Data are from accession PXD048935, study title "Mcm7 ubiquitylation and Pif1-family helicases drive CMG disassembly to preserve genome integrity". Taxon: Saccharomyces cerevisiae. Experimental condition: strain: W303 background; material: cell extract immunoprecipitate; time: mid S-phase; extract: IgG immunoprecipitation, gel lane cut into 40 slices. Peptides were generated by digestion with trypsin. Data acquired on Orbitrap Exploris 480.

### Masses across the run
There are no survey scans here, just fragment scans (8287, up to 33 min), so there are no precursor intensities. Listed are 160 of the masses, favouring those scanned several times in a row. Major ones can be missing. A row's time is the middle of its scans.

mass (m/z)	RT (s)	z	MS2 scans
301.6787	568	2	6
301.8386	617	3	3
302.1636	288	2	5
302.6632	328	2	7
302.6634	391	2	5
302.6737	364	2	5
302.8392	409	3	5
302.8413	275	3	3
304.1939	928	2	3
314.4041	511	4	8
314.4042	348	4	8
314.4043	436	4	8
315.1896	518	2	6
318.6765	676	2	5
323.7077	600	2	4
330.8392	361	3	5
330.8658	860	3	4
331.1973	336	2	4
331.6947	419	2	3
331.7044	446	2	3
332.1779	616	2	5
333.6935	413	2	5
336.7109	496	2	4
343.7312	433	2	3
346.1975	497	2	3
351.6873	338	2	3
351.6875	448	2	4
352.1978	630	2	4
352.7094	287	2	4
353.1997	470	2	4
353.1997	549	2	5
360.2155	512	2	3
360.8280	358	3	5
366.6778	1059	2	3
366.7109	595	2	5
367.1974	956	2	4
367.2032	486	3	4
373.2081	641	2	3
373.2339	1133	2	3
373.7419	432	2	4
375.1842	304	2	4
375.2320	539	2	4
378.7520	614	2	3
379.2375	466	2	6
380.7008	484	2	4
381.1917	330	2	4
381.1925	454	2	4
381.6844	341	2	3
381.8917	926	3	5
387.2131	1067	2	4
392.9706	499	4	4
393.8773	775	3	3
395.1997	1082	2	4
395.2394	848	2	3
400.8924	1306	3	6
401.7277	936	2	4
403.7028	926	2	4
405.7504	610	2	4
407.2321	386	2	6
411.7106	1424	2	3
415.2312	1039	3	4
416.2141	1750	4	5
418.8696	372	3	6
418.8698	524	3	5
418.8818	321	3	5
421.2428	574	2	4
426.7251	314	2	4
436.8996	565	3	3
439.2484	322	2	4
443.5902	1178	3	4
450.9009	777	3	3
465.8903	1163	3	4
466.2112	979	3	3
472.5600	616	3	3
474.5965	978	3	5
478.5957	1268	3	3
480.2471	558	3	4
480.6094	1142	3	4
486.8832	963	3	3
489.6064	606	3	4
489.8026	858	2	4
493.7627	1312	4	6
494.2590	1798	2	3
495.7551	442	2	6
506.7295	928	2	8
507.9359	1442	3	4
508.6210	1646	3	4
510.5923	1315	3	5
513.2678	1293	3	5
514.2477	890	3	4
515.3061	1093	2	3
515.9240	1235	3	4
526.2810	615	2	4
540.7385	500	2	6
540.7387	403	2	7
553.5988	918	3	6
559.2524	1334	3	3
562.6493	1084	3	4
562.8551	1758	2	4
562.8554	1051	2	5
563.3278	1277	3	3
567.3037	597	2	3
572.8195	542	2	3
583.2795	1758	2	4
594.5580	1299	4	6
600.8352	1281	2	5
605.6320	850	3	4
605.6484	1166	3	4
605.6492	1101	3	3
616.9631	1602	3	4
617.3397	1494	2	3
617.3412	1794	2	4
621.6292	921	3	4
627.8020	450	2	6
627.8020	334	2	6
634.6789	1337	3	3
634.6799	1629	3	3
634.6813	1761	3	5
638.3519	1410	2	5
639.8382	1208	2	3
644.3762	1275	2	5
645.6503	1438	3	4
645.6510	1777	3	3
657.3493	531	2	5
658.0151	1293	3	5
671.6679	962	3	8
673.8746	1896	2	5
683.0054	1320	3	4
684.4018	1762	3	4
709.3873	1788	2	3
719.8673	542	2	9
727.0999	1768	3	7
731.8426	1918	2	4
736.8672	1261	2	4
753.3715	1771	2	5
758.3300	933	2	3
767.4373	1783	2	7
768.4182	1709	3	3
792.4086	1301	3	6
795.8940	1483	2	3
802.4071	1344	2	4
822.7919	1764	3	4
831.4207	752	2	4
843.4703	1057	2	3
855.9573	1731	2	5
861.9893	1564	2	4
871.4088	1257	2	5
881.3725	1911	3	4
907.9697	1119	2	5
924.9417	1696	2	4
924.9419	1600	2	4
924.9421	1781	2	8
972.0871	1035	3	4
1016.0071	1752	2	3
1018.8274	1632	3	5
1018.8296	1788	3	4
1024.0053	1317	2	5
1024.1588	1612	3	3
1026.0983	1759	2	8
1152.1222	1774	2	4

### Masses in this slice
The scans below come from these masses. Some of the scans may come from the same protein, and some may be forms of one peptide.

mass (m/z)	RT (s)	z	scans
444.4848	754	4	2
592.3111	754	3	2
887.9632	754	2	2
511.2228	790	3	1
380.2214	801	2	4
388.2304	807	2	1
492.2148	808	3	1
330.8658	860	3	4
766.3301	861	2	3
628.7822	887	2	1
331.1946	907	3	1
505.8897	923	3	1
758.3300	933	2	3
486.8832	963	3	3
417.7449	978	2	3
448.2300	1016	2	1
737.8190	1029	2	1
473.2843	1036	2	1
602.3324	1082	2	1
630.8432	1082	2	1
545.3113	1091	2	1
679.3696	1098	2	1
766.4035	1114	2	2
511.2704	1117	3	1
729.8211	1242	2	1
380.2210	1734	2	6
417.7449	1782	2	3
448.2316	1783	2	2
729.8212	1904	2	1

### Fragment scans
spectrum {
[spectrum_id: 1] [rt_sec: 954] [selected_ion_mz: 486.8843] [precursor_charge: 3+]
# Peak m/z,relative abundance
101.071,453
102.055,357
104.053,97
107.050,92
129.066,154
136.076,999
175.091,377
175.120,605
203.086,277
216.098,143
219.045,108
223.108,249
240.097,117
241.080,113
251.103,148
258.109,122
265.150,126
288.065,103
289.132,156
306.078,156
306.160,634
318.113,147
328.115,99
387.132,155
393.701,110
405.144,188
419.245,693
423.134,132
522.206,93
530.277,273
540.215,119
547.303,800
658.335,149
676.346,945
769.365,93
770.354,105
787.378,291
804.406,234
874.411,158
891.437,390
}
Fragment annotation:
mz,ion
175.120,y_1
306.160,y_2
419.245,y_3
547.303,y_4
676.346,y_5
804.406,y_6
891.437,y_7
203.086,b_2
318.113,b_3
405.144,b_4
289.132,y_2-NH3
530.277,y_4-NH3
658.335,y_5-H2O
787.378,y_6-NH3
393.701,y_6-H2O(2+)
874.411,y_7-NH3
387.132,b_4-H2O
175.091,a_2
216.098,internal SQ
219.045,internal CD
223.108,internal SY-CO
240.097,internal QE-H2O
251.103,internal SY
258.109,internal QE
288.065,internal CDS-H2O
306.078,internal CDS
101.071,imm. Q
102.055,imm. E
104.053,imm. M
136.076,imm. Y
Assignment: VCDSYSQEQIMR
Assignment confidence: very high, 99%
From: Protein DIA2 (DIA2, Q08496)

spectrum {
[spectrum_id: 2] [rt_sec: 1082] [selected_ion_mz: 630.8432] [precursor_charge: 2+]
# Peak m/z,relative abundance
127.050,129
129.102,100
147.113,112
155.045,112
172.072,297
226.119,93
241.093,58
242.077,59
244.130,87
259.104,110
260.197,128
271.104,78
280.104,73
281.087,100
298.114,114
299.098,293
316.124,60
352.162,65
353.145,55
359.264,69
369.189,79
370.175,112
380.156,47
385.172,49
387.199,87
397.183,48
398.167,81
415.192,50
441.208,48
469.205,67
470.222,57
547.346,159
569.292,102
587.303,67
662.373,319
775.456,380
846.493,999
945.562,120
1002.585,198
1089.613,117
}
Fragment annotation:
mz,ion
147.113,y_1
260.197,y_2
359.264,y_3
547.346,y_5
662.373,y_6
775.456,y_7
846.493,y_8
945.562,y_9
1002.585,y_10
1089.613,y_11
172.072,b_2
259.104,b_3
316.124,b_4
415.192,b_5
129.102,y_1-H2O
155.045,b_2-NH3
241.093,b_3-H2O
242.077,b_3-NH3
298.114,b_4-H2O
299.098,b_4-NH3
397.183,b_5-H2O
398.167,b_5-NH3
469.205,b_6-NH3
387.199,a_5
226.119,internal SGV-H2O
244.130,internal SGV
Assignment: GNSGVAIDSTVLK
Assignment confidence: very high, 99%
From: Protein DIA2 (DIA2, Q08496)

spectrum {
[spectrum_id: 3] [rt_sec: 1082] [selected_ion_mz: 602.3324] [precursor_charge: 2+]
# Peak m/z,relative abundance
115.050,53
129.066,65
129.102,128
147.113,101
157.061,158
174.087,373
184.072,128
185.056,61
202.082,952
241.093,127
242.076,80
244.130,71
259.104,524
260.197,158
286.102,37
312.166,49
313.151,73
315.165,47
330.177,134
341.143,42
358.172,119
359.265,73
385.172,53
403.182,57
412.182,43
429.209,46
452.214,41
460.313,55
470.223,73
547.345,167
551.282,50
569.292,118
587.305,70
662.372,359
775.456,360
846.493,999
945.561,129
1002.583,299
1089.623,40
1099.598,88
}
Relative to scan 2, the neutral mass is about 57.02 Da lighter. Recurring here: that scan's y_3, y_5, y_6, y_7, y_8, y_9, y_10 and y_11. Moved by the same mass: that scan's b_3 to 202.082 (b_2 here), b_4 to 259.104 (b_3 here), b_5 to 358.172 (b_4 here).
Fragment annotation:
mz,ion
147.113,y_1
260.197,y_2
359.265,y_3
460.313,y_4
547.345,y_5
662.372,y_6
775.456,y_7
846.493,y_8
945.561,y_9
1002.583,y_10
1089.623,y_11
202.082,b_2
259.104,b_3
358.172,b_4
429.209,b_5
129.102,y_1-H2O
184.072,b_2-H2O
185.056,b_2-NH3
241.093,b_3-H2O
242.076,b_3-NH3
341.143,b_4-NH3
412.182,b_5-NH3
174.087,a_2
330.177,a_4
244.130,internal SGV
315.165,internal SGVA
403.182,internal DSTV
Assignment: NSGVAIDSTVLK
Assignment confidence: very high, 99%
From: Protein DIA2 (DIA2, Q08496)

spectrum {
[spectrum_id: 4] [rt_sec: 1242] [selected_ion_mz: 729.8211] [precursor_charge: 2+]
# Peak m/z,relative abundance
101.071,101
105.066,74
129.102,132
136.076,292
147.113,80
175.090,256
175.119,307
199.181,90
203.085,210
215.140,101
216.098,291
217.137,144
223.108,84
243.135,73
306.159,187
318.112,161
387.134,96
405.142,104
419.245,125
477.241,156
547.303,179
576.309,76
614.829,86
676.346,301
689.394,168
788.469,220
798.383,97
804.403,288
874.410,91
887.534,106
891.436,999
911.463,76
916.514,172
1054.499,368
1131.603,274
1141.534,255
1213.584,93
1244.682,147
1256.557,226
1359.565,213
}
The same neutral mass as scan 1, at another charge, but 5 min later. The peaks in common include scan 1's b_4, y_1, y_2, y_3, y_4, y_5, y_6 and y_7.
Fragment annotation:
mz,ion
175.119,y_1
306.159,y_2
419.245,y_3
547.303,y_4
676.346,y_5
804.403,y_6
891.436,y_7
1054.499,y_8
1141.534,y_9
1256.557,y_10
1359.565,y_11
203.085,b_2
318.112,b_3
405.142,b_4
874.410,y_7-NH3
387.134,b_4-H2O
175.090,a_2
216.098,internal SQ
101.071,imm. Q
136.076,imm. Y
Assignment: VCDSYSQEQIMR
Assignment confidence: very high, 99%
From: Protein DIA2 (DIA2, Q08496)

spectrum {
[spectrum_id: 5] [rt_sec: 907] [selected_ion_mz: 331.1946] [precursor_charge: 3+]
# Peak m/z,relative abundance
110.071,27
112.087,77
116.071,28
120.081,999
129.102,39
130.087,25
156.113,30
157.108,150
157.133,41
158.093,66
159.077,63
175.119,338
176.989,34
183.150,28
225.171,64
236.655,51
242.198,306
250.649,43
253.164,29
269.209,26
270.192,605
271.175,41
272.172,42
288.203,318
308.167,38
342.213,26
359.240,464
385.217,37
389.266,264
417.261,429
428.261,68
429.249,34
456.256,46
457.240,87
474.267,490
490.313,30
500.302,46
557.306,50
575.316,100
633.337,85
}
Fragment annotation:
mz,ion
175.119,y_1
288.203,y_2
359.240,y_3
474.267,y_4
575.316,y_5
270.192,b_2
417.261,b_3
633.337,b_5
157.108,y_1-H2O
158.093,y_1-NH3
271.175,y_2-NH3
342.213,y_3-NH3
456.256,y_4-H2O
457.240,y_4-NH3
557.306,y_5-H2O
253.164,b_2-NH3
500.302,b_4-H2O
308.167,b_5-H2O(2+)
242.198,a_2
389.266,a_3
112.087,imm. R-NH3
120.081,imm. F
Assignment: RIFTN[Deamidated]ALR
Assignment confidence: very high, 99%
From: Protein DIA2 (DIA2, Q08496)

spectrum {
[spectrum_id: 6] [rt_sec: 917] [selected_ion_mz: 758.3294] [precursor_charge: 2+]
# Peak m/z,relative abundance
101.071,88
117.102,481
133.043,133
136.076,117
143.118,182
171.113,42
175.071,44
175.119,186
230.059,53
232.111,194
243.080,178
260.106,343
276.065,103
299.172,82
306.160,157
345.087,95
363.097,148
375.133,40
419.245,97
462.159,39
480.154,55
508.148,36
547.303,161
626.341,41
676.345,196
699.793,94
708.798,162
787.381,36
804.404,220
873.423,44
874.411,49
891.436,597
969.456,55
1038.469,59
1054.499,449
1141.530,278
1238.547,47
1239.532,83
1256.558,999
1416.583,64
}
Against scan 1, this peptide measures about 57.01 Da heavier. Shared peaks include scan 1's y_1, y_2, y_3, y_4, y_5, y_6 and y_7. Shifted by that mass: that scan's b_2 to 260.106, b_3 to 375.133.
Fragment annotation:
mz,ion
175.119,y_1
306.160,y_2
419.245,y_3
547.303,y_4
676.345,y_5
804.404,y_6
891.436,y_7
1054.499,y_8
1141.530,y_9
1256.558,y_10
1416.583,y_11
708.798,y_11(2+)
260.106,b_2
375.133,b_3
787.381,y_6-NH3
873.423,y_7-H2O
874.411,y_7-NH3
1238.547,y_10-H2O
1239.532,y_10-NH3
699.793,y_11-H2O(2+)
232.111,a_2
276.065,internal C[Carbamidomethyl]D
345.087,internal C[Carbamidomethyl]DS-H2O
363.097,internal C[Carbamidomethyl]DS
101.071,imm. Q
133.043,imm. C(cam)
136.076,imm. Y
Assignment: VC[Carbamidomethyl]DSYSQEQIMR
Assignment confidence: very high, 99%
From: Protein DIA2 (DIA2, Q08496)

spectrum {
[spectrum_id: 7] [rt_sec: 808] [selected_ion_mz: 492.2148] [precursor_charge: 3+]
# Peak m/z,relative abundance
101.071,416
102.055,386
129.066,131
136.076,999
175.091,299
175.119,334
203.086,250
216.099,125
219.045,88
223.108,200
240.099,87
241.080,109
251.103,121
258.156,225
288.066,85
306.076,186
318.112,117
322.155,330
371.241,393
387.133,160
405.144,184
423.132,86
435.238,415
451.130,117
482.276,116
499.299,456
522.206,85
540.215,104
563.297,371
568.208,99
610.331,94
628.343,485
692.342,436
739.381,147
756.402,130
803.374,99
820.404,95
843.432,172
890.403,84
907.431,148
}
Against scan 1, the neutral mass is about 15.99 Da heavier. The peaks in common include that scan's b_2, b_3, b_4 and y_1. Moved by the same mass: scan 1's y_2 to 322.155, y_3 to 435.238, y_4 to 563.297, y_5 to 692.342, y_6 to 820.404.
Fragment annotation:
mz,ion
175.119,y_1
322.155,y_2
435.238,y_3
563.297,y_4
692.342,y_5
820.404,y_6
907.431,y_7
203.086,b_2
318.112,b_3
405.144,b_4
568.208,b_5
258.156,y_2-CH4SO
371.241,y_3-CH4SO
499.299,y_4-CH4SO
628.343,y_5-CH4SO
756.402,y_6-CH4SO
803.374,y_6-NH3
843.432,y_7-CH4SO
890.403,y_7-NH3
387.133,b_4-H2O
175.091,a_2
540.215,a_5
216.099,internal SQ
219.045,internal CD
223.108,internal SY-CO
251.103,internal SY
288.066,internal CDS-H2O
306.076,internal CDS
101.071,imm. Q
102.055,imm. E
136.076,imm. Y
Assignment: VCDSYSQEQIM[Oxidation]R
Assignment confidence: very high, 99%
From: Protein DIA2 (DIA2, Q08496)

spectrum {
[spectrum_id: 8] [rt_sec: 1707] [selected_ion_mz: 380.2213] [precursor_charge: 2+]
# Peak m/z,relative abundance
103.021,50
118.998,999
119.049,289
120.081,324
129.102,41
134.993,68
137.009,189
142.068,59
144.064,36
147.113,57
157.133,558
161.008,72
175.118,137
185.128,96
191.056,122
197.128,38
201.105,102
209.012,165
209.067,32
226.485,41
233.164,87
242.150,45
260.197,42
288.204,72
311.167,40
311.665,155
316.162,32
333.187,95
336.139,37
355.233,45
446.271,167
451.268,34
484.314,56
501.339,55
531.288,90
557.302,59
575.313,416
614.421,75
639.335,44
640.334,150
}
Fragment annotation:
mz,ion
175.118,y_1
333.187,y_3
446.271,y_4
575.313,y_5
185.128,b_2
316.162,y_3-NH3
557.302,y_5-H2O
157.133,a_2
Assignment: AIELGTR
Assignment confidence: high, 95%
From: Protein DIA2 (DIA2, Q08496) (or a close relative)

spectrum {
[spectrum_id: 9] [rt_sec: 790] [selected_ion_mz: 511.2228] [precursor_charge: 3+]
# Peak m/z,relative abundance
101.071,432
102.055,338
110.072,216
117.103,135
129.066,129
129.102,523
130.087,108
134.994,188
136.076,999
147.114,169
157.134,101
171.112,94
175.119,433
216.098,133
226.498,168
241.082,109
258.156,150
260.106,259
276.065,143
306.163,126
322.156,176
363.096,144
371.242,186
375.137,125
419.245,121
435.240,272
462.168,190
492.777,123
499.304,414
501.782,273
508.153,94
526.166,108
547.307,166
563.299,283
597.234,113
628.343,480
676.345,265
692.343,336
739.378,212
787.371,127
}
Against scan 7, the neutral mass is about 57.02 Da heavier. Shared peaks include scan 7's y_1, y_2, y_3, y_4 and y_5. Shifted by that mass: scan 7's b_2 to 260.106, b_3 to 375.137, b_4 to 462.168.
Fragment annotation:
mz,ion
175.119,y_1
322.156,y_2
435.240,y_3
563.299,y_4
692.343,y_5
260.106,b_2
375.137,b_3
462.168,b_4
258.156,y_2-CH4SO
371.242,y_3-CH4SO
499.304,y_4-CH4SO
628.343,y_5-CH4SO
363.096,internal C[Carbamidomethyl]DS
526.166,internal C[Carbamidomethyl]DSY
101.071,imm. Q
102.055,imm. E
136.076,imm. Y
Assignment: VC[Carbamidomethyl]DSYSQEQIM[Oxidation]R
Assignment confidence: very high, 99%
From: Protein DIA2 (DIA2, Q08496)

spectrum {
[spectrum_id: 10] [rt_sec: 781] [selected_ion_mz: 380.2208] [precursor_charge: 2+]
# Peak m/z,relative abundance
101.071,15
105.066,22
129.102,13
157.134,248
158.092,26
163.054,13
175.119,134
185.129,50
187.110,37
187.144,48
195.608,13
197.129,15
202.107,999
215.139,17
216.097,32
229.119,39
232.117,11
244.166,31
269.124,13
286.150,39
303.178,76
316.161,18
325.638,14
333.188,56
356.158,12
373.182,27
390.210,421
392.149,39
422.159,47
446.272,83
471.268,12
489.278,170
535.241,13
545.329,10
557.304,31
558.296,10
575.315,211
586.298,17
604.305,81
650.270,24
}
The same precursor as scan 8, but 15 min earlier. Recurring here: that scan's b_2, y_1, y_3, y_4 and y_5.
Fragment annotation:
mz,ion
175.119,y_1
333.188,y_3
446.272,y_4
575.315,y_5
185.129,b_2
158.092,y_1-NH3
316.161,y_3-NH3
557.304,y_5-H2O
157.134,a_2
Assignment: AIELGTR
Assignment confidence: very high, 99%
From: Protein DIA2 (DIA2, Q08496) (or a close relative)

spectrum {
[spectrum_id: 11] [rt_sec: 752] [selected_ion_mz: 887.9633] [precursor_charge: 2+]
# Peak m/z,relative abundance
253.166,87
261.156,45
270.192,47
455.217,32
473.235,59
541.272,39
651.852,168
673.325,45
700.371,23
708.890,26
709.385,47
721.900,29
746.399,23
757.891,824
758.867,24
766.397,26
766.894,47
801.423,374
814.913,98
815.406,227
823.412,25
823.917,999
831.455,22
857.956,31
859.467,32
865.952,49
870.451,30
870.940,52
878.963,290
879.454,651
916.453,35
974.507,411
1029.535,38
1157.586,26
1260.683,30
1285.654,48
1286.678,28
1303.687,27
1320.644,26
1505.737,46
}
Fragment annotation:
mz,ion
261.156,y_2
473.235,y_4
700.371,y_6
801.423,y_7
916.453,y_8
1029.535,y_9
1157.586,y_10
1320.644,y_11
1505.737,y_13
270.192,b_2
746.399,b_6
974.507,b_8
651.852,b_11(2+)
757.891,b_13(2+)
814.913,b_14(2+)
253.166,b_2-NH3
1285.654,b_11-NH3
878.963,precursor-H2O(2+)
879.454,precursor-NH3(2+)
Assignment: IRNAYQLDTARPDNK
Assignment confidence: very high, 99%
From: Protein DIA2 (DIA2, Q08496)

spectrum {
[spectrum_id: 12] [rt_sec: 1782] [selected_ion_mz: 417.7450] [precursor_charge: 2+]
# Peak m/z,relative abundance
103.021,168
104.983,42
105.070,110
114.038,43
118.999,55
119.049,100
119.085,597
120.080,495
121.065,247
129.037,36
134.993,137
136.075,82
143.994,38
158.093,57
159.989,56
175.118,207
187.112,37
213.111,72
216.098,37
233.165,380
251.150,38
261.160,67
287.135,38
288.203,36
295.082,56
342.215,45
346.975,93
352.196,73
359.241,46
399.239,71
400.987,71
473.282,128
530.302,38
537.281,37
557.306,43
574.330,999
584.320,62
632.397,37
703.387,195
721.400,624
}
Relative to scan 5, the neutral mass is about 157.09 Da lighter. Shared peaks include that scan's y_1, y_2 and y_3.
Fragment annotation:
mz,ion
175.118,y_1
288.203,y_2
359.241,y_3
473.282,y_4
574.330,y_5
721.400,y_6
261.160,b_2
158.093,y_1-NH3
342.215,y_3-NH3
557.306,y_5-NH3
703.387,y_6-H2O
352.196,y_6-H2O(2+)
233.165,a_2
216.098,internal TN
287.135,internal TNA
120.080,imm. F
Assignment: IFTNALR
Assignment confidence: very high, 99%
From: Protein DIA2 (DIA2, Q08496)

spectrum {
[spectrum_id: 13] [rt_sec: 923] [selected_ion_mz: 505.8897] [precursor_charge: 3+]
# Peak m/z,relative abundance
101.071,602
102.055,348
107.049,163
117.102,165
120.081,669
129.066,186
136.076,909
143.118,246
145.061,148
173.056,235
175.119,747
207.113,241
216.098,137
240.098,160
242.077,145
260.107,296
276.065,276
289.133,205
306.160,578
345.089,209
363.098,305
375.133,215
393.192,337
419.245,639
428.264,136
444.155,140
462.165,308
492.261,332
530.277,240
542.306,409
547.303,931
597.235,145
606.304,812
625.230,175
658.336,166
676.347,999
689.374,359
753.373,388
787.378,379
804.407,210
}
The same neutral mass as scan 6, at another charge and at about the same time. Shared peaks include scan 6's b_2, b_3, y_1, y_2, y_3, y_4, y_5 and y_6.
Fragment annotation:
mz,ion
175.119,y_1
306.160,y_2
419.245,y_3
547.303,y_4
676.347,y_5
804.407,y_6
260.107,b_2
375.133,b_3
462.165,b_4
625.230,b_5
289.133,y_2-NH3
530.277,y_4-NH3
658.336,y_5-H2O
787.378,y_6-NH3
444.155,b_4-H2O
597.235,a_5
216.098,internal SQ
276.065,internal C[Carbamidomethyl]D
345.089,internal C[Carbamidomethyl]DS-H2O
363.098,internal C[Carbamidomethyl]DS
101.071,imm. Q
102.055,imm. E
136.076,imm. Y
Assignment: VC[Carbamidomethyl]DSYSQEQIMR
Assignment confidence: very high, 99%
From: Protein DIA2 (DIA2, Q08496)
Probable second peptide in the scan: DGSFNVM[Oxidation]AR (2+, m/z 506.73): b_2 173.056, y_3 393.192, y_4 492.261, y_5 606.304, y_6 753.373

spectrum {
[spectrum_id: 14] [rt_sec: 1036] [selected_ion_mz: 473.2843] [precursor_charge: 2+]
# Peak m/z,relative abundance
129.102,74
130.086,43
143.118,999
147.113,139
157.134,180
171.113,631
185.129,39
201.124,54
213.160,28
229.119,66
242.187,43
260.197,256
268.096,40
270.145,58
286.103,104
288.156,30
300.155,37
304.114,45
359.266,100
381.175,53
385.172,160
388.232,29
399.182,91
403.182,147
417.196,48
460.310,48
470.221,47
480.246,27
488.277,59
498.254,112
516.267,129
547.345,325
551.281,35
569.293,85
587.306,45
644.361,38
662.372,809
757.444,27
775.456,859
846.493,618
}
Relative to scan 3, the neutral mass is about 258.10 Da lighter. Shared peaks include that scan's y_1, y_2, y_3, y_4, y_5, y_6, y_7 and y_8. Moved by the same mass: scan 3's b_5 to 171.113 (b_2 here).
Fragment annotation:
mz,ion
147.113,y_1
260.197,y_2
359.266,y_3
460.310,y_4
547.345,y_5
662.372,y_6
775.456,y_7
388.232,y_7(2+)
846.493,y_8
171.113,b_2
587.306,b_6
129.102,y_1-H2O
130.086,y_1-NH3
242.187,y_2-H2O
644.361,y_6-H2O
757.444,y_7-H2O
569.293,b_6-H2O
143.118,a_2
157.134,internal AI-CO
185.129,internal AI
201.124,internal TV
213.160,internal VL
229.119,internal ID
270.145,internal STV-H2O
286.103,internal DST-H2O
288.156,internal STV
300.155,internal AID
304.114,internal DST
403.182,internal DSTV
417.196,internal IDST
Assignment: VAIDSTVLK
Assignment confidence: very high, 99%
From: Protein DIA2 (DIA2, Q08496)

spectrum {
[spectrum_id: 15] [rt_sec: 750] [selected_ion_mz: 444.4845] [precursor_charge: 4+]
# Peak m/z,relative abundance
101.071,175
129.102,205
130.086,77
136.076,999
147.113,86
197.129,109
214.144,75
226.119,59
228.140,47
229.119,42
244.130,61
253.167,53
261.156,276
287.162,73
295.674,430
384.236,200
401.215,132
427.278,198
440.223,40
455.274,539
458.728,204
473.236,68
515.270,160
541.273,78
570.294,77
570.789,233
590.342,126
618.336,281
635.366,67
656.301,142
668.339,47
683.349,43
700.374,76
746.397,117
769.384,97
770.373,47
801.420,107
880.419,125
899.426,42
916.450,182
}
Same neutral mass as scan 11, in a different charge state and at about the same time. Recurring here: that scan's b_6, y_2, y_4, y_6, y_7 and y_8.
Fragment annotation:
mz,ion
147.113,y_1
261.156,y_2
473.236,y_4
700.374,y_6
801.420,y_7
401.215,y_7(2+)
916.450,y_8
458.728,y_8(2+)
515.270,y_9(2+)
384.236,b_3
455.274,b_4
228.140,b_4(2+)
618.336,b_5
746.397,b_6
129.102,y_1-H2O
130.086,y_1-NH3
244.130,y_2-NH3
683.349,y_6-NH3
899.426,y_8-NH3
570.294,y_10-H2O(2+)
570.789,y_10-NH3(2+)
253.167,b_2-NH3
427.278,a_4
590.342,a_5
229.119,internal LD
440.223,internal ARPD
101.071,imm. Q
136.076,imm. Y
Assignment: IRNAYQLDTARPDNK
Assignment confidence: very high, 99%
From: Protein DIA2 (DIA2, Q08496)

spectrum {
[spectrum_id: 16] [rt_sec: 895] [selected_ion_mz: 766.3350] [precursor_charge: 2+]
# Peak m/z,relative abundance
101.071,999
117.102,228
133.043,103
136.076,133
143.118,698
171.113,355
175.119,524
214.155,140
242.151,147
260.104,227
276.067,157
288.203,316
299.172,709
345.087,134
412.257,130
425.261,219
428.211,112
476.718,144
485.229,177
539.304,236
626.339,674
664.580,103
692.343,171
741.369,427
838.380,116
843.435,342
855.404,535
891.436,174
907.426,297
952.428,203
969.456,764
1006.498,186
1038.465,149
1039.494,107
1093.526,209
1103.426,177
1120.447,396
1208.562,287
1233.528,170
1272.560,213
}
Same neutral mass as scan 9, in a different charge state, but 2 min later. The peaks in common include scan 9's b_2, y_1 and y_5.
Fragment annotation:
mz,ion
175.119,y_1
692.343,y_5
907.426,y_7
1272.560,y_10
260.104,b_2
843.435,y_7-CH4SO
1006.498,y_8-CH4SO
1093.526,y_9-CH4SO
1208.562,y_10-CH4SO
101.071,imm. Q
133.043,imm. C(cam)
136.076,imm. Y
Assignment: VC[Carbamidomethyl]DSYSQEQIM[Oxidation]R
Assignment confidence: high, 90%
From: Protein DIA2 (DIA2, Q08496)

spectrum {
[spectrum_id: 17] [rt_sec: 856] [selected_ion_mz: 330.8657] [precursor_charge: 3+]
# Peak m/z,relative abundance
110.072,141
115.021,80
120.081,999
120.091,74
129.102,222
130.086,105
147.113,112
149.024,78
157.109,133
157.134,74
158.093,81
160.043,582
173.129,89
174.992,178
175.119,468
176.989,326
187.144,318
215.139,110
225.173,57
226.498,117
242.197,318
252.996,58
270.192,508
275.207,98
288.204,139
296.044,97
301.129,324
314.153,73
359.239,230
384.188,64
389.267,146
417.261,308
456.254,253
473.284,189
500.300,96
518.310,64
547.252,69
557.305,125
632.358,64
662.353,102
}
Relative to scan 5, the neutral mass is about 0.99 Da lighter. The peaks in common include scan 5's b_2, b_3, y_1, y_2 and y_3. Shifted by that mass: scan 5's b_5 to 632.358, y_4 to 473.284.
Fragment annotation:
mz,ion
175.119,y_1
288.204,y_2
359.239,y_3
473.284,y_4
270.192,b_2
417.261,b_3
518.310,b_4
632.358,b_5
157.109,y_1-H2O
158.093,y_1-NH3
456.254,y_4-NH3
557.305,y_5-NH3
500.300,b_4-H2O
242.197,a_2
389.267,a_3
120.081,imm. F
Assignment: RIFTNALR
Assignment confidence: very high, 99%
From: Protein DIA2 (DIA2, Q08496)

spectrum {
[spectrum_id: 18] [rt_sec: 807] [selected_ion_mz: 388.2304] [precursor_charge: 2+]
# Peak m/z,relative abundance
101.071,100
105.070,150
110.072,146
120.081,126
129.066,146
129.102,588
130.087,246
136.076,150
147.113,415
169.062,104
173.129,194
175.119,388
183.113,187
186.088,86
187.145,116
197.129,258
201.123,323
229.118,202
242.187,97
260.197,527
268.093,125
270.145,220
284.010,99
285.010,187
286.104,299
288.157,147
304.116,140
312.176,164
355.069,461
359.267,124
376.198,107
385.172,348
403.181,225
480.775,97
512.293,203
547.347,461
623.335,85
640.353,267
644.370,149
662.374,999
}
Against scan 14, the neutral mass is about 170.11 Da lighter. Recurring here: scan 14's y_1, y_2, y_3, y_5 and y_6.
Fragment annotation:
mz,ion
147.113,y_1
260.197,y_2
359.267,y_3
547.347,y_5
662.374,y_6
229.118,b_2
129.102,y_1-H2O
130.087,y_1-NH3
242.187,y_2-H2O
644.370,y_6-H2O
201.123,a_2
288.157,a_3
286.104,internal DST-H2O
304.116,internal DST
403.181,internal DSTV
Assignment: IDSTVLK
Assignment confidence: very high, 99%
From: Protein DIA2 (DIA2, Q08496)

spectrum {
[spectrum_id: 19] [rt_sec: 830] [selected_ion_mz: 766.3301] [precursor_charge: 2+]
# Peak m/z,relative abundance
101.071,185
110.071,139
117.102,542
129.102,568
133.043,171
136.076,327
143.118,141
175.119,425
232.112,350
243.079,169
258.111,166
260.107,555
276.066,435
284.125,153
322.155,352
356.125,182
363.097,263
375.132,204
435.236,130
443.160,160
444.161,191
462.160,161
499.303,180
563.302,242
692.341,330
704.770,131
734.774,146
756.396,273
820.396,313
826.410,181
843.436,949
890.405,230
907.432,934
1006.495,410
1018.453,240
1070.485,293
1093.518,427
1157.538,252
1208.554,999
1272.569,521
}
Same neutral mass as scan 9, in a different charge state. The peaks in common include scan 9's b_2, b_3, b_4, y_1, y_2, y_3, y_4 and y_5.
Fragment annotation:
mz,ion
175.119,y_1
322.155,y_2
435.236,y_3
563.302,y_4
692.341,y_5
820.396,y_6
907.432,y_7
1070.485,y_8
1157.538,y_9
1272.569,y_10
260.107,b_2
375.132,b_3
462.160,b_4
499.303,y_4-CH4SO
756.396,y_6-CH4SO
843.436,y_7-CH4SO
890.405,y_7-NH3
1006.495,y_8-CH4SO
1208.554,y_10-CH4SO
444.161,b_4-H2O
232.112,a_2
258.111,internal QE
276.066,internal C[Carbamidomethyl]D
363.097,internal C[Carbamidomethyl]DS
101.071,imm. Q
133.043,imm. C(cam)
136.076,imm. Y
Assignment: VC[Carbamidomethyl]DSYSQEQIM[Oxidation]R
Assignment confidence: very high, 99%
From: Protein DIA2 (DIA2, Q08496)

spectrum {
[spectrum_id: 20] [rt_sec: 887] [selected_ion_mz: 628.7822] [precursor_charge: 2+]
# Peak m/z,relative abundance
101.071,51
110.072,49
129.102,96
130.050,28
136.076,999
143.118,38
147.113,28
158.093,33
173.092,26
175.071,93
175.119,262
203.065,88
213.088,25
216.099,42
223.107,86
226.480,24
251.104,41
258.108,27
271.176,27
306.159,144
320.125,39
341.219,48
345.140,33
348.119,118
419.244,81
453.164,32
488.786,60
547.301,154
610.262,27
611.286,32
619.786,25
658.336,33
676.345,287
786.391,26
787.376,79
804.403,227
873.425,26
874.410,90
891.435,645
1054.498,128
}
Compared with scan 4, this peptide measures about 202.08 Da lighter. Recurring here: that scan's y_1, y_2, y_3, y_4, y_5, y_6, y_7 and y_8. Shifted by that mass: that scan's b_4 to 203.065 (b_2 here).
Fragment annotation:
mz,ion
175.119,y_1
306.159,y_2
419.244,y_3
547.301,y_4
676.345,y_5
804.403,y_6
891.435,y_7
1054.498,y_8
203.065,b_2
453.164,b_4
158.093,y_1-NH3
658.336,y_5-H2O
786.391,y_6-H2O
787.376,y_6-NH3
873.425,y_7-H2O
874.410,y_7-NH3
348.119,b_3-H2O
175.071,a_2
216.099,internal SQ
223.107,internal SY-CO
251.104,internal SY
258.108,internal QE
345.140,internal SQE
101.071,imm. Q
136.076,imm. Y
Assignment: DSYSQEQIMR
Assignment confidence: very high, 99%
From: Protein DIA2 (DIA2, Q08496)

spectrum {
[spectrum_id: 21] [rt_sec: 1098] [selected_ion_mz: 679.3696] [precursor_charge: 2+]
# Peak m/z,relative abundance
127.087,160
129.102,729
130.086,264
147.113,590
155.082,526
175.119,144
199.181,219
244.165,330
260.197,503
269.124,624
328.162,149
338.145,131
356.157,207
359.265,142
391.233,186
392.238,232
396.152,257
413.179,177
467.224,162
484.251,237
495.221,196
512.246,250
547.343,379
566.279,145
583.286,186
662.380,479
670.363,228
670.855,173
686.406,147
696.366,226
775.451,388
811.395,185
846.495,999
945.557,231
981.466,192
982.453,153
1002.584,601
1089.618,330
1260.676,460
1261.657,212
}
Against scan 2, the neutral mass is about 97.05 Da heavier. Recurring here: scan 2's y_3, y_5, y_6, y_7, y_8, y_9, y_10 and y_11. Shifted by that mass: scan 2's b_2 to 269.124 (b_3 here), b_3 to 356.157 (b_4 here), b_4 to 413.179 (b_5 here), b_5 to 512.246 (b_6 here).
Fragment annotation:
mz,ion
147.113,y_1
260.197,y_2
359.265,y_3
547.343,y_5
662.380,y_6
775.451,y_7
846.495,y_8
945.557,y_9
1002.584,y_10
1089.618,y_11
1260.676,y_13
155.082,b_2
269.124,b_3
356.157,b_4
413.179,b_5
512.246,b_6
583.286,b_7
696.366,b_8
811.395,b_9
129.102,y_1-H2O
130.086,y_1-NH3
338.145,b_4-H2O
396.152,b_5-NH3
495.221,b_6-NH3
981.466,b_11-H2O
982.453,b_11-NH3
127.087,a_2
328.162,a_4
484.251,a_6
670.363,precursor-H2O(2+)
670.855,precursor-NH3(2+)
Assignment: PGNSGVAIDSTVLK
Assignment confidence: very high, 99%
From: Protein DIA2 (DIA2, Q08496)

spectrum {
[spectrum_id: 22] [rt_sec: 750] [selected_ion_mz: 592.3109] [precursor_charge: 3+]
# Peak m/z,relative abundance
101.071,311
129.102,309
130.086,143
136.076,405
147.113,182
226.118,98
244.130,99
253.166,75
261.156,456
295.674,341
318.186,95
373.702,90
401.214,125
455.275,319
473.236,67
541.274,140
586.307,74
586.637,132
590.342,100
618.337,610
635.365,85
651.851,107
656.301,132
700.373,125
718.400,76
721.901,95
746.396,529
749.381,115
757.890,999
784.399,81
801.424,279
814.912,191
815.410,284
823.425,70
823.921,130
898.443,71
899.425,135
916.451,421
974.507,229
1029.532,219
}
Same neutral mass as scan 11, at another charge and at about the same time. The peaks in common include scan 11's b_13(2+), b_14(2+), y_2, y_4, y_6, y_7, y_8 and y_9.
Fragment annotation:
mz,ion
147.113,y_1
261.156,y_2
473.236,y_4
700.373,y_6
801.424,y_7
401.214,y_7(2+)
916.451,y_8
1029.532,y_9
455.275,b_4
618.337,b_5
746.396,b_6
373.702,b_6(2+)
974.507,b_8
651.851,b_11(2+)
757.890,b_13(2+)
814.912,b_14(2+)
129.102,y_1-H2O
130.086,y_1-NH3
244.130,y_2-NH3
784.399,y_7-NH3
898.443,y_8-H2O
899.425,y_8-NH3
253.166,b_2-NH3
749.381,b_13-NH3(2+)
590.342,a_5
718.400,a_6
586.307,precursor-H2O(3+)
586.637,precursor-NH3(3+)
101.071,imm. Q
136.076,imm. Y
815.410,b_14(2+)+i
Assignment: IRNAYQLDTARPDNK
Assignment confidence: very high, 99%
From: Protein DIA2 (DIA2, Q08496)

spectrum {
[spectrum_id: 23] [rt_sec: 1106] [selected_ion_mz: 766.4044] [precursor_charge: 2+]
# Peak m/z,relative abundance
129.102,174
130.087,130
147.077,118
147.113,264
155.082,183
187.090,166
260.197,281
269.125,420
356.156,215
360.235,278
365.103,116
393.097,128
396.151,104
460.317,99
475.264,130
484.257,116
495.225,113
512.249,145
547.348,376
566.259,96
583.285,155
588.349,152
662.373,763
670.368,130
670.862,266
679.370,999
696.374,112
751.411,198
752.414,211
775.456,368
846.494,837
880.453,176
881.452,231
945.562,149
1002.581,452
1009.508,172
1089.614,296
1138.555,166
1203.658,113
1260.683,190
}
Against scan 21, the neutral mass is about 174.07 Da heavier. Recurring here: scan 21's y_5, y_6, y_7, y_8, y_9, y_10, y_11 and y_13.
Fragment annotation:
mz,ion
147.113,y_1
260.197,y_2
460.317,y_4
547.348,y_5
662.373,y_6
775.456,y_7
846.494,y_8
945.562,y_9
1002.581,y_10
1089.614,y_11
1203.658,y_12
1260.683,y_13
679.370,y_14(2+)
129.102,y_1-H2O
130.087,y_1-NH3
670.368,y_14-H2O(2+)
670.862,y_14-NH3(2+)
147.077,a_2
155.082,internal PG
269.125,internal PGN
356.156,internal SPGN
512.249,internal PGNSGV
Assignment: SSPGNSGVAIDSTVLK
Assignment confidence: very high, 99%
From: Protein DIA2 (DIA2, Q08496)

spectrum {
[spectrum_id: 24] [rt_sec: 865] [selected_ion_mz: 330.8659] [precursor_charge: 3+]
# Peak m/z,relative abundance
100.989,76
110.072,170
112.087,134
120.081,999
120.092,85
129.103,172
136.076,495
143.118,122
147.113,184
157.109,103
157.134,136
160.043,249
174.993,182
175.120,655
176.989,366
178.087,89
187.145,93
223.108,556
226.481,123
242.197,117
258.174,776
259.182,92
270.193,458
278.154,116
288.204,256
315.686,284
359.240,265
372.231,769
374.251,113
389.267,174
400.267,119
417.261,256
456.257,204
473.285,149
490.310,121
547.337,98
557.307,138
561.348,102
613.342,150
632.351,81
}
The same precursor as scan 17 and at about the same time. Recurring here: that scan's b_2, b_3, b_5, y_1, y_2, y_3 and y_4.
Fragment annotation:
mz,ion
175.120,y_1
288.204,y_2
359.240,y_3
473.285,y_4
270.193,b_2
417.261,b_3
632.351,b_5
157.109,y_1-H2O
456.257,y_4-NH3
557.307,y_5-NH3
242.197,a_2
389.267,a_3
112.087,imm. R-NH3
120.081,imm. F
Assignment: RIFTNALR
Assignment confidence: very high, 99%
From: Protein DIA2 (DIA2, Q08496)

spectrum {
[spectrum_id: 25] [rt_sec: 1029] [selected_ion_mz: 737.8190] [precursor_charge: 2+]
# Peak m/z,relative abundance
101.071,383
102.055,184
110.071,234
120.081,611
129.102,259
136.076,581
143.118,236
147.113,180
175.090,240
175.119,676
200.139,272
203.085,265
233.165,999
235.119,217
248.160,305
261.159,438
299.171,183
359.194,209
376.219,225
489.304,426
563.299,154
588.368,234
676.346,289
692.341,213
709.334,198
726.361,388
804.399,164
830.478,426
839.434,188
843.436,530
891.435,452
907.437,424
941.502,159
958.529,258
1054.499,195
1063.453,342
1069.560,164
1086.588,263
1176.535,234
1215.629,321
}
The same neutral mass as scan 7, at another charge, but 4 min later. The peaks in common include scan 7's b_2, y_1, y_4, y_5 and y_7.
Fragment annotation:
mz,ion
175.119,y_1
563.299,y_4
692.341,y_5
907.437,y_7
203.085,b_2
843.436,y_7-CH4SO
175.090,a_2
101.071,imm. Q
102.055,imm. E
136.076,imm. Y
Assignment: VCDSYSQEQIM[Oxidation]R
Assignment confidence: moderate, 75%
From: Protein DIA2 (DIA2, Q08496), if the peptide is right

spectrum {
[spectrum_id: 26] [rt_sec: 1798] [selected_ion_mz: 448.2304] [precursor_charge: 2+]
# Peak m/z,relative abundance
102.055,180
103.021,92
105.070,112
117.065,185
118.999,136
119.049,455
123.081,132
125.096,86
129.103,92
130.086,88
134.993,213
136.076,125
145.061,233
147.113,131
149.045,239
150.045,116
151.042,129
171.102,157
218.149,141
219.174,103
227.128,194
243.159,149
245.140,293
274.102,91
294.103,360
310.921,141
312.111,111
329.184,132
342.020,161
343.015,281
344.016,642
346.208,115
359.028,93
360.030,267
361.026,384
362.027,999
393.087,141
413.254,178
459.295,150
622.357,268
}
Fragment annotation:
mz,ion
147.113,y_1
218.149,y_2
346.208,y_3
459.295,y_4
622.357,y_5
145.061,b_2
274.102,b_3
129.103,y_1-H2O
130.086,y_1-NH3
329.184,y_3-NH3
117.065,a_2
102.055,imm. E
136.076,imm. Y
Assignment: SGEYLQAK
Assignment confidence: very high, 99%
From: Protein DIA2 (DIA2, Q08496)

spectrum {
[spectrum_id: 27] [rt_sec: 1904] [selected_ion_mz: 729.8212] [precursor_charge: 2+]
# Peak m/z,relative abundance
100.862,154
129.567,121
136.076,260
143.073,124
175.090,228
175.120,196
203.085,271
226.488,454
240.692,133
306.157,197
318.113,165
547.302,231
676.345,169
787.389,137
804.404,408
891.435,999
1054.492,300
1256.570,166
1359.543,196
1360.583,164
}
Same precursor as scan 4, but 11 min later. Shared peaks include that scan's y_1, y_2, y_4, y_5, y_6, y_7, y_8 and y_10.
Fragment annotation:
mz,ion
175.120,y_1
306.157,y_2
547.302,y_4
676.345,y_5
804.404,y_6
891.435,y_7
1054.492,y_8
1256.570,y_10
203.085,b_2
318.113,b_3
175.090,a_2
136.076,imm. Y
Assignment: VCDSYSQEQIMR
Assignment confidence: very high, 99%
From: Protein DIA2 (DIA2, Q08496)

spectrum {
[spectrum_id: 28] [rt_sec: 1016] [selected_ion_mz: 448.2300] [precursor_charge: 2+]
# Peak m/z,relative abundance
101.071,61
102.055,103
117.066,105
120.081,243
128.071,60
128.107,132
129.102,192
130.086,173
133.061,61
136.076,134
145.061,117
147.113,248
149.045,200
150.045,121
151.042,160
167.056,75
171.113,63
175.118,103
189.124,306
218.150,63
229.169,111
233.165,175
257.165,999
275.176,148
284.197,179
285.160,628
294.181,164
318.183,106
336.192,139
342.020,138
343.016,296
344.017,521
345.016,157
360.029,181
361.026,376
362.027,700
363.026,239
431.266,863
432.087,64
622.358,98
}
Same precursor as scan 26, but 13 min earlier. Shared peaks include that scan's b_2, y_1, y_2 and y_5.
Fragment annotation:
mz,ion
147.113,y_1
218.150,y_2
622.358,y_5
145.061,b_2
129.102,y_1-H2O
130.086,y_1-NH3
117.066,a_2
101.071,imm. Q
102.055,imm. E
136.076,imm. Y
Assignment: SGEYLQAK
Assignment confidence: high, 90%
From: Protein DIA2 (DIA2, Q08496)

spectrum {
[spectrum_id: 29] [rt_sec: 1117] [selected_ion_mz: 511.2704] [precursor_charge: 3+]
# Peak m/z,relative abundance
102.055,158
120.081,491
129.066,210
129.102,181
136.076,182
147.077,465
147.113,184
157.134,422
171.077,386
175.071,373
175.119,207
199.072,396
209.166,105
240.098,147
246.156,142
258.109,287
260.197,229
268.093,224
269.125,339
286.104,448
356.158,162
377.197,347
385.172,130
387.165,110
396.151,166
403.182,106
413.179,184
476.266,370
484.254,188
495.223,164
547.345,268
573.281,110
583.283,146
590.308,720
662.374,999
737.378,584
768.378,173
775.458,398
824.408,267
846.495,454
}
Same neutral mass as scan 23, in a different charge state and at about the same time. Recurring here: scan 23's y_1, y_2, y_5, y_6, y_7 and y_8.
Fragment annotation:
mz,ion
147.113,y_1
260.197,y_2
547.345,y_5
662.374,y_6
775.458,y_7
846.495,y_8
175.071,b_2
129.102,y_1-H2O
147.077,a_2
269.125,internal PGN
356.158,internal SPGN
403.182,internal DSTV
413.179,internal PGNSG
Assignment: SSPGNSGVAIDSTVLK
Assignment confidence: high, 90%
From: Protein DIA2 (DIA2, Q08496)

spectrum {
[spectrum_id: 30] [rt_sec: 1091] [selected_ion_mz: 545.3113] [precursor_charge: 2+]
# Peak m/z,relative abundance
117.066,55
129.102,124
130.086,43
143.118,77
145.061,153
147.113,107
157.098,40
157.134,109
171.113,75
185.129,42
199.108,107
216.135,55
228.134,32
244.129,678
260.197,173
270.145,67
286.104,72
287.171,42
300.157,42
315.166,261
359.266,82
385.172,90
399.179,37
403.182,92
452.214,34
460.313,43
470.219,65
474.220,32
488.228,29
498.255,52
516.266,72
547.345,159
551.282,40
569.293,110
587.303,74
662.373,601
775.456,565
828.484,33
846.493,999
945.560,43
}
Against scan 3, the neutral mass is about 114.04 Da lighter. The peaks in common include that scan's y_2, y_3, y_4, y_5, y_6, y_7, y_8 and y_9. Moved by the same mass: scan 3's b_3 to 145.061 (b_2 here), b_4 to 244.129 (b_3 here), b_5 to 315.166 (b_4 here).
Fragment annotation:
mz,ion
147.113,y_1
260.197,y_2
359.266,y_3
460.313,y_4
547.345,y_5
662.373,y_6
775.456,y_7
846.493,y_8
945.560,y_9
145.061,b_2
244.129,b_3
315.166,b_4
129.102,y_1-H2O
130.086,y_1-NH3
828.484,y_8-H2O
117.066,a_2
216.135,a_3
287.171,a_4
143.118,internal VA-CO
157.098,internal GV
157.134,internal AI-CO
171.113,internal VA
185.129,internal AI
228.134,internal GVA
300.157,internal AID
403.182,internal DSTV
Assignment: SGVAIDSTVLK
Assignment confidence: very high, 99%
From: Protein DIA2 (DIA2, Q08496)

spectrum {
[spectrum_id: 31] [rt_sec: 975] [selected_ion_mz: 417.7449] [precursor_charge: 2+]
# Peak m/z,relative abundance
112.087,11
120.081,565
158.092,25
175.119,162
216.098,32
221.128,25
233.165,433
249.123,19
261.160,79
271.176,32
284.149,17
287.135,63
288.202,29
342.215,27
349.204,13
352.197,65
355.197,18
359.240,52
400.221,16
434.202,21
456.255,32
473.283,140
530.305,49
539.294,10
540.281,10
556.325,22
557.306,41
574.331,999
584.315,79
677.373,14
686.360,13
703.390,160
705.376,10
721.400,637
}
Same precursor as scan 12, but 13 min earlier. Shared peaks include that scan's b_2, y_1, y_2, y_3, y_4, y_5 and y_6.
Fragment annotation:
mz,ion
175.119,y_1
288.202,y_2
359.240,y_3
473.283,y_4
574.331,y_5
721.400,y_6
261.160,b_2
158.092,y_1-NH3
271.176,y_2-NH3
342.215,y_3-NH3
456.255,y_4-NH3
556.325,y_5-H2O
557.306,y_5-NH3
703.390,y_6-H2O
352.197,y_6-H2O(2+)
233.165,a_2
216.098,internal TN
221.128,internal FT-CO
249.123,internal FT
287.135,internal TNA
400.221,internal TNAL
434.202,internal FTNA
112.087,imm. R-NH3
120.081,imm. F
Assignment: IFTNALR
Assignment confidence: very high, 99%
From: Protein DIA2 (DIA2, Q08496)

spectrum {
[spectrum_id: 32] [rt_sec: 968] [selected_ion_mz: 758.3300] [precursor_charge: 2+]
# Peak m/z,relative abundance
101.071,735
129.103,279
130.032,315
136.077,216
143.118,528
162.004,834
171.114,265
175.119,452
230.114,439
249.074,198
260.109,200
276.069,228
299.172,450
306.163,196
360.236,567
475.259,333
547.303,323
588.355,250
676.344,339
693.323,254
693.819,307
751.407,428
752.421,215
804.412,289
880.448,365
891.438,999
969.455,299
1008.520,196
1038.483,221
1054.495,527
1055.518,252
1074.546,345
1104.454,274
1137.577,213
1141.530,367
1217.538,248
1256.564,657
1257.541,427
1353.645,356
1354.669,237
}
Same precursor as scan 6. Shared peaks include scan 6's y_2, y_4, y_5, y_6, y_7, y_8, y_9 and y_10.
Fragment annotation:
mz,ion
175.119,y_1
306.163,y_2
547.303,y_4
676.344,y_5
804.412,y_6
891.438,y_7
1054.495,y_8
1141.530,y_9
1256.564,y_10
260.109,b_2
101.071,imm. Q
136.077,imm. Y
Assignment: VC[Carbamidomethyl]DSYSQEQIMR
Assignment confidence: very high, 99%
From: Protein DIA2 (DIA2, Q08496)

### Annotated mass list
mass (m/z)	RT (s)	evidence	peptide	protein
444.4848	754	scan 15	IRNAYQLDTARPDNK	DIA2
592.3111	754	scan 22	IRNAYQLDTARPDNK	DIA2
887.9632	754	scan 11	IRNAYQLDTARPDNK	DIA2
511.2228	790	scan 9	VC[Carbamidomethyl]DSYSQEQIM[Oxidation]R	DIA2
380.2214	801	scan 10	AIELGTR	DIA2 (or a close relative)
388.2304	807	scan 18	IDSTVLK	DIA2
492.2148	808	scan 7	VCDSYSQEQIM[Oxidation]R	DIA2
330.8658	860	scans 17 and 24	RIFTNALR	DIA2
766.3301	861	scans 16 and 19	VC[Carbamidomethyl]DSYSQEQIM[Oxidation]R	DIA2
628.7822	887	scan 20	DSYSQEQIMR	DIA2
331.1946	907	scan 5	RIFTN[Deamidated]ALR	DIA2
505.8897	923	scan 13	VC[Carbamidomethyl]DSYSQEQIMR	DIA2
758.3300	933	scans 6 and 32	VC[Carbamidomethyl]DSYSQEQIMR	DIA2
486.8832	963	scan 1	VCDSYSQEQIMR	DIA2
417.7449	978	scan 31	IFTNALR	DIA2
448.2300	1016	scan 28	SGEYLQAK	DIA2
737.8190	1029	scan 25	VCDSYSQEQIM[Oxidation]R (uncertain)	DIA2, if the peptide is right
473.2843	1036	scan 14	VAIDSTVLK	DIA2
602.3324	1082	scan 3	NSGVAIDSTVLK	DIA2
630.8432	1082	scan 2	GNSGVAIDSTVLK	DIA2
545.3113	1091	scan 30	SGVAIDSTVLK	DIA2
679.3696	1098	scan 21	PGNSGVAIDSTVLK	DIA2
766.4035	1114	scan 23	SSPGNSGVAIDSTVLK	DIA2
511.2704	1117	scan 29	SSPGNSGVAIDSTVLK	DIA2
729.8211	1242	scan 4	VCDSYSQEQIMR	DIA2
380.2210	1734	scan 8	AIELGTR	DIA2 (or a close relative)
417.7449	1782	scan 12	IFTNALR	DIA2
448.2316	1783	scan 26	SGEYLQAK	DIA2
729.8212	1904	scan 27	VCDSYSQEQIMR	DIA2

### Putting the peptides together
- Scans 1, 2, 3, 4, 5, 6, 7, 8, 9, 10, 11, 12, 13, 14, 15, 16, 17, 18, 19, 20, 21, 22, 23, 24, 26, 27, 28, 29, 30, 31 and 32: 14 peptides of Protein DIA2 (DIA2, Q08496). These scans cover residues 2-24 and 28-70 of its 732 residues. 1 of the peptides could also come from a close relative. Scan 25 may belong here too.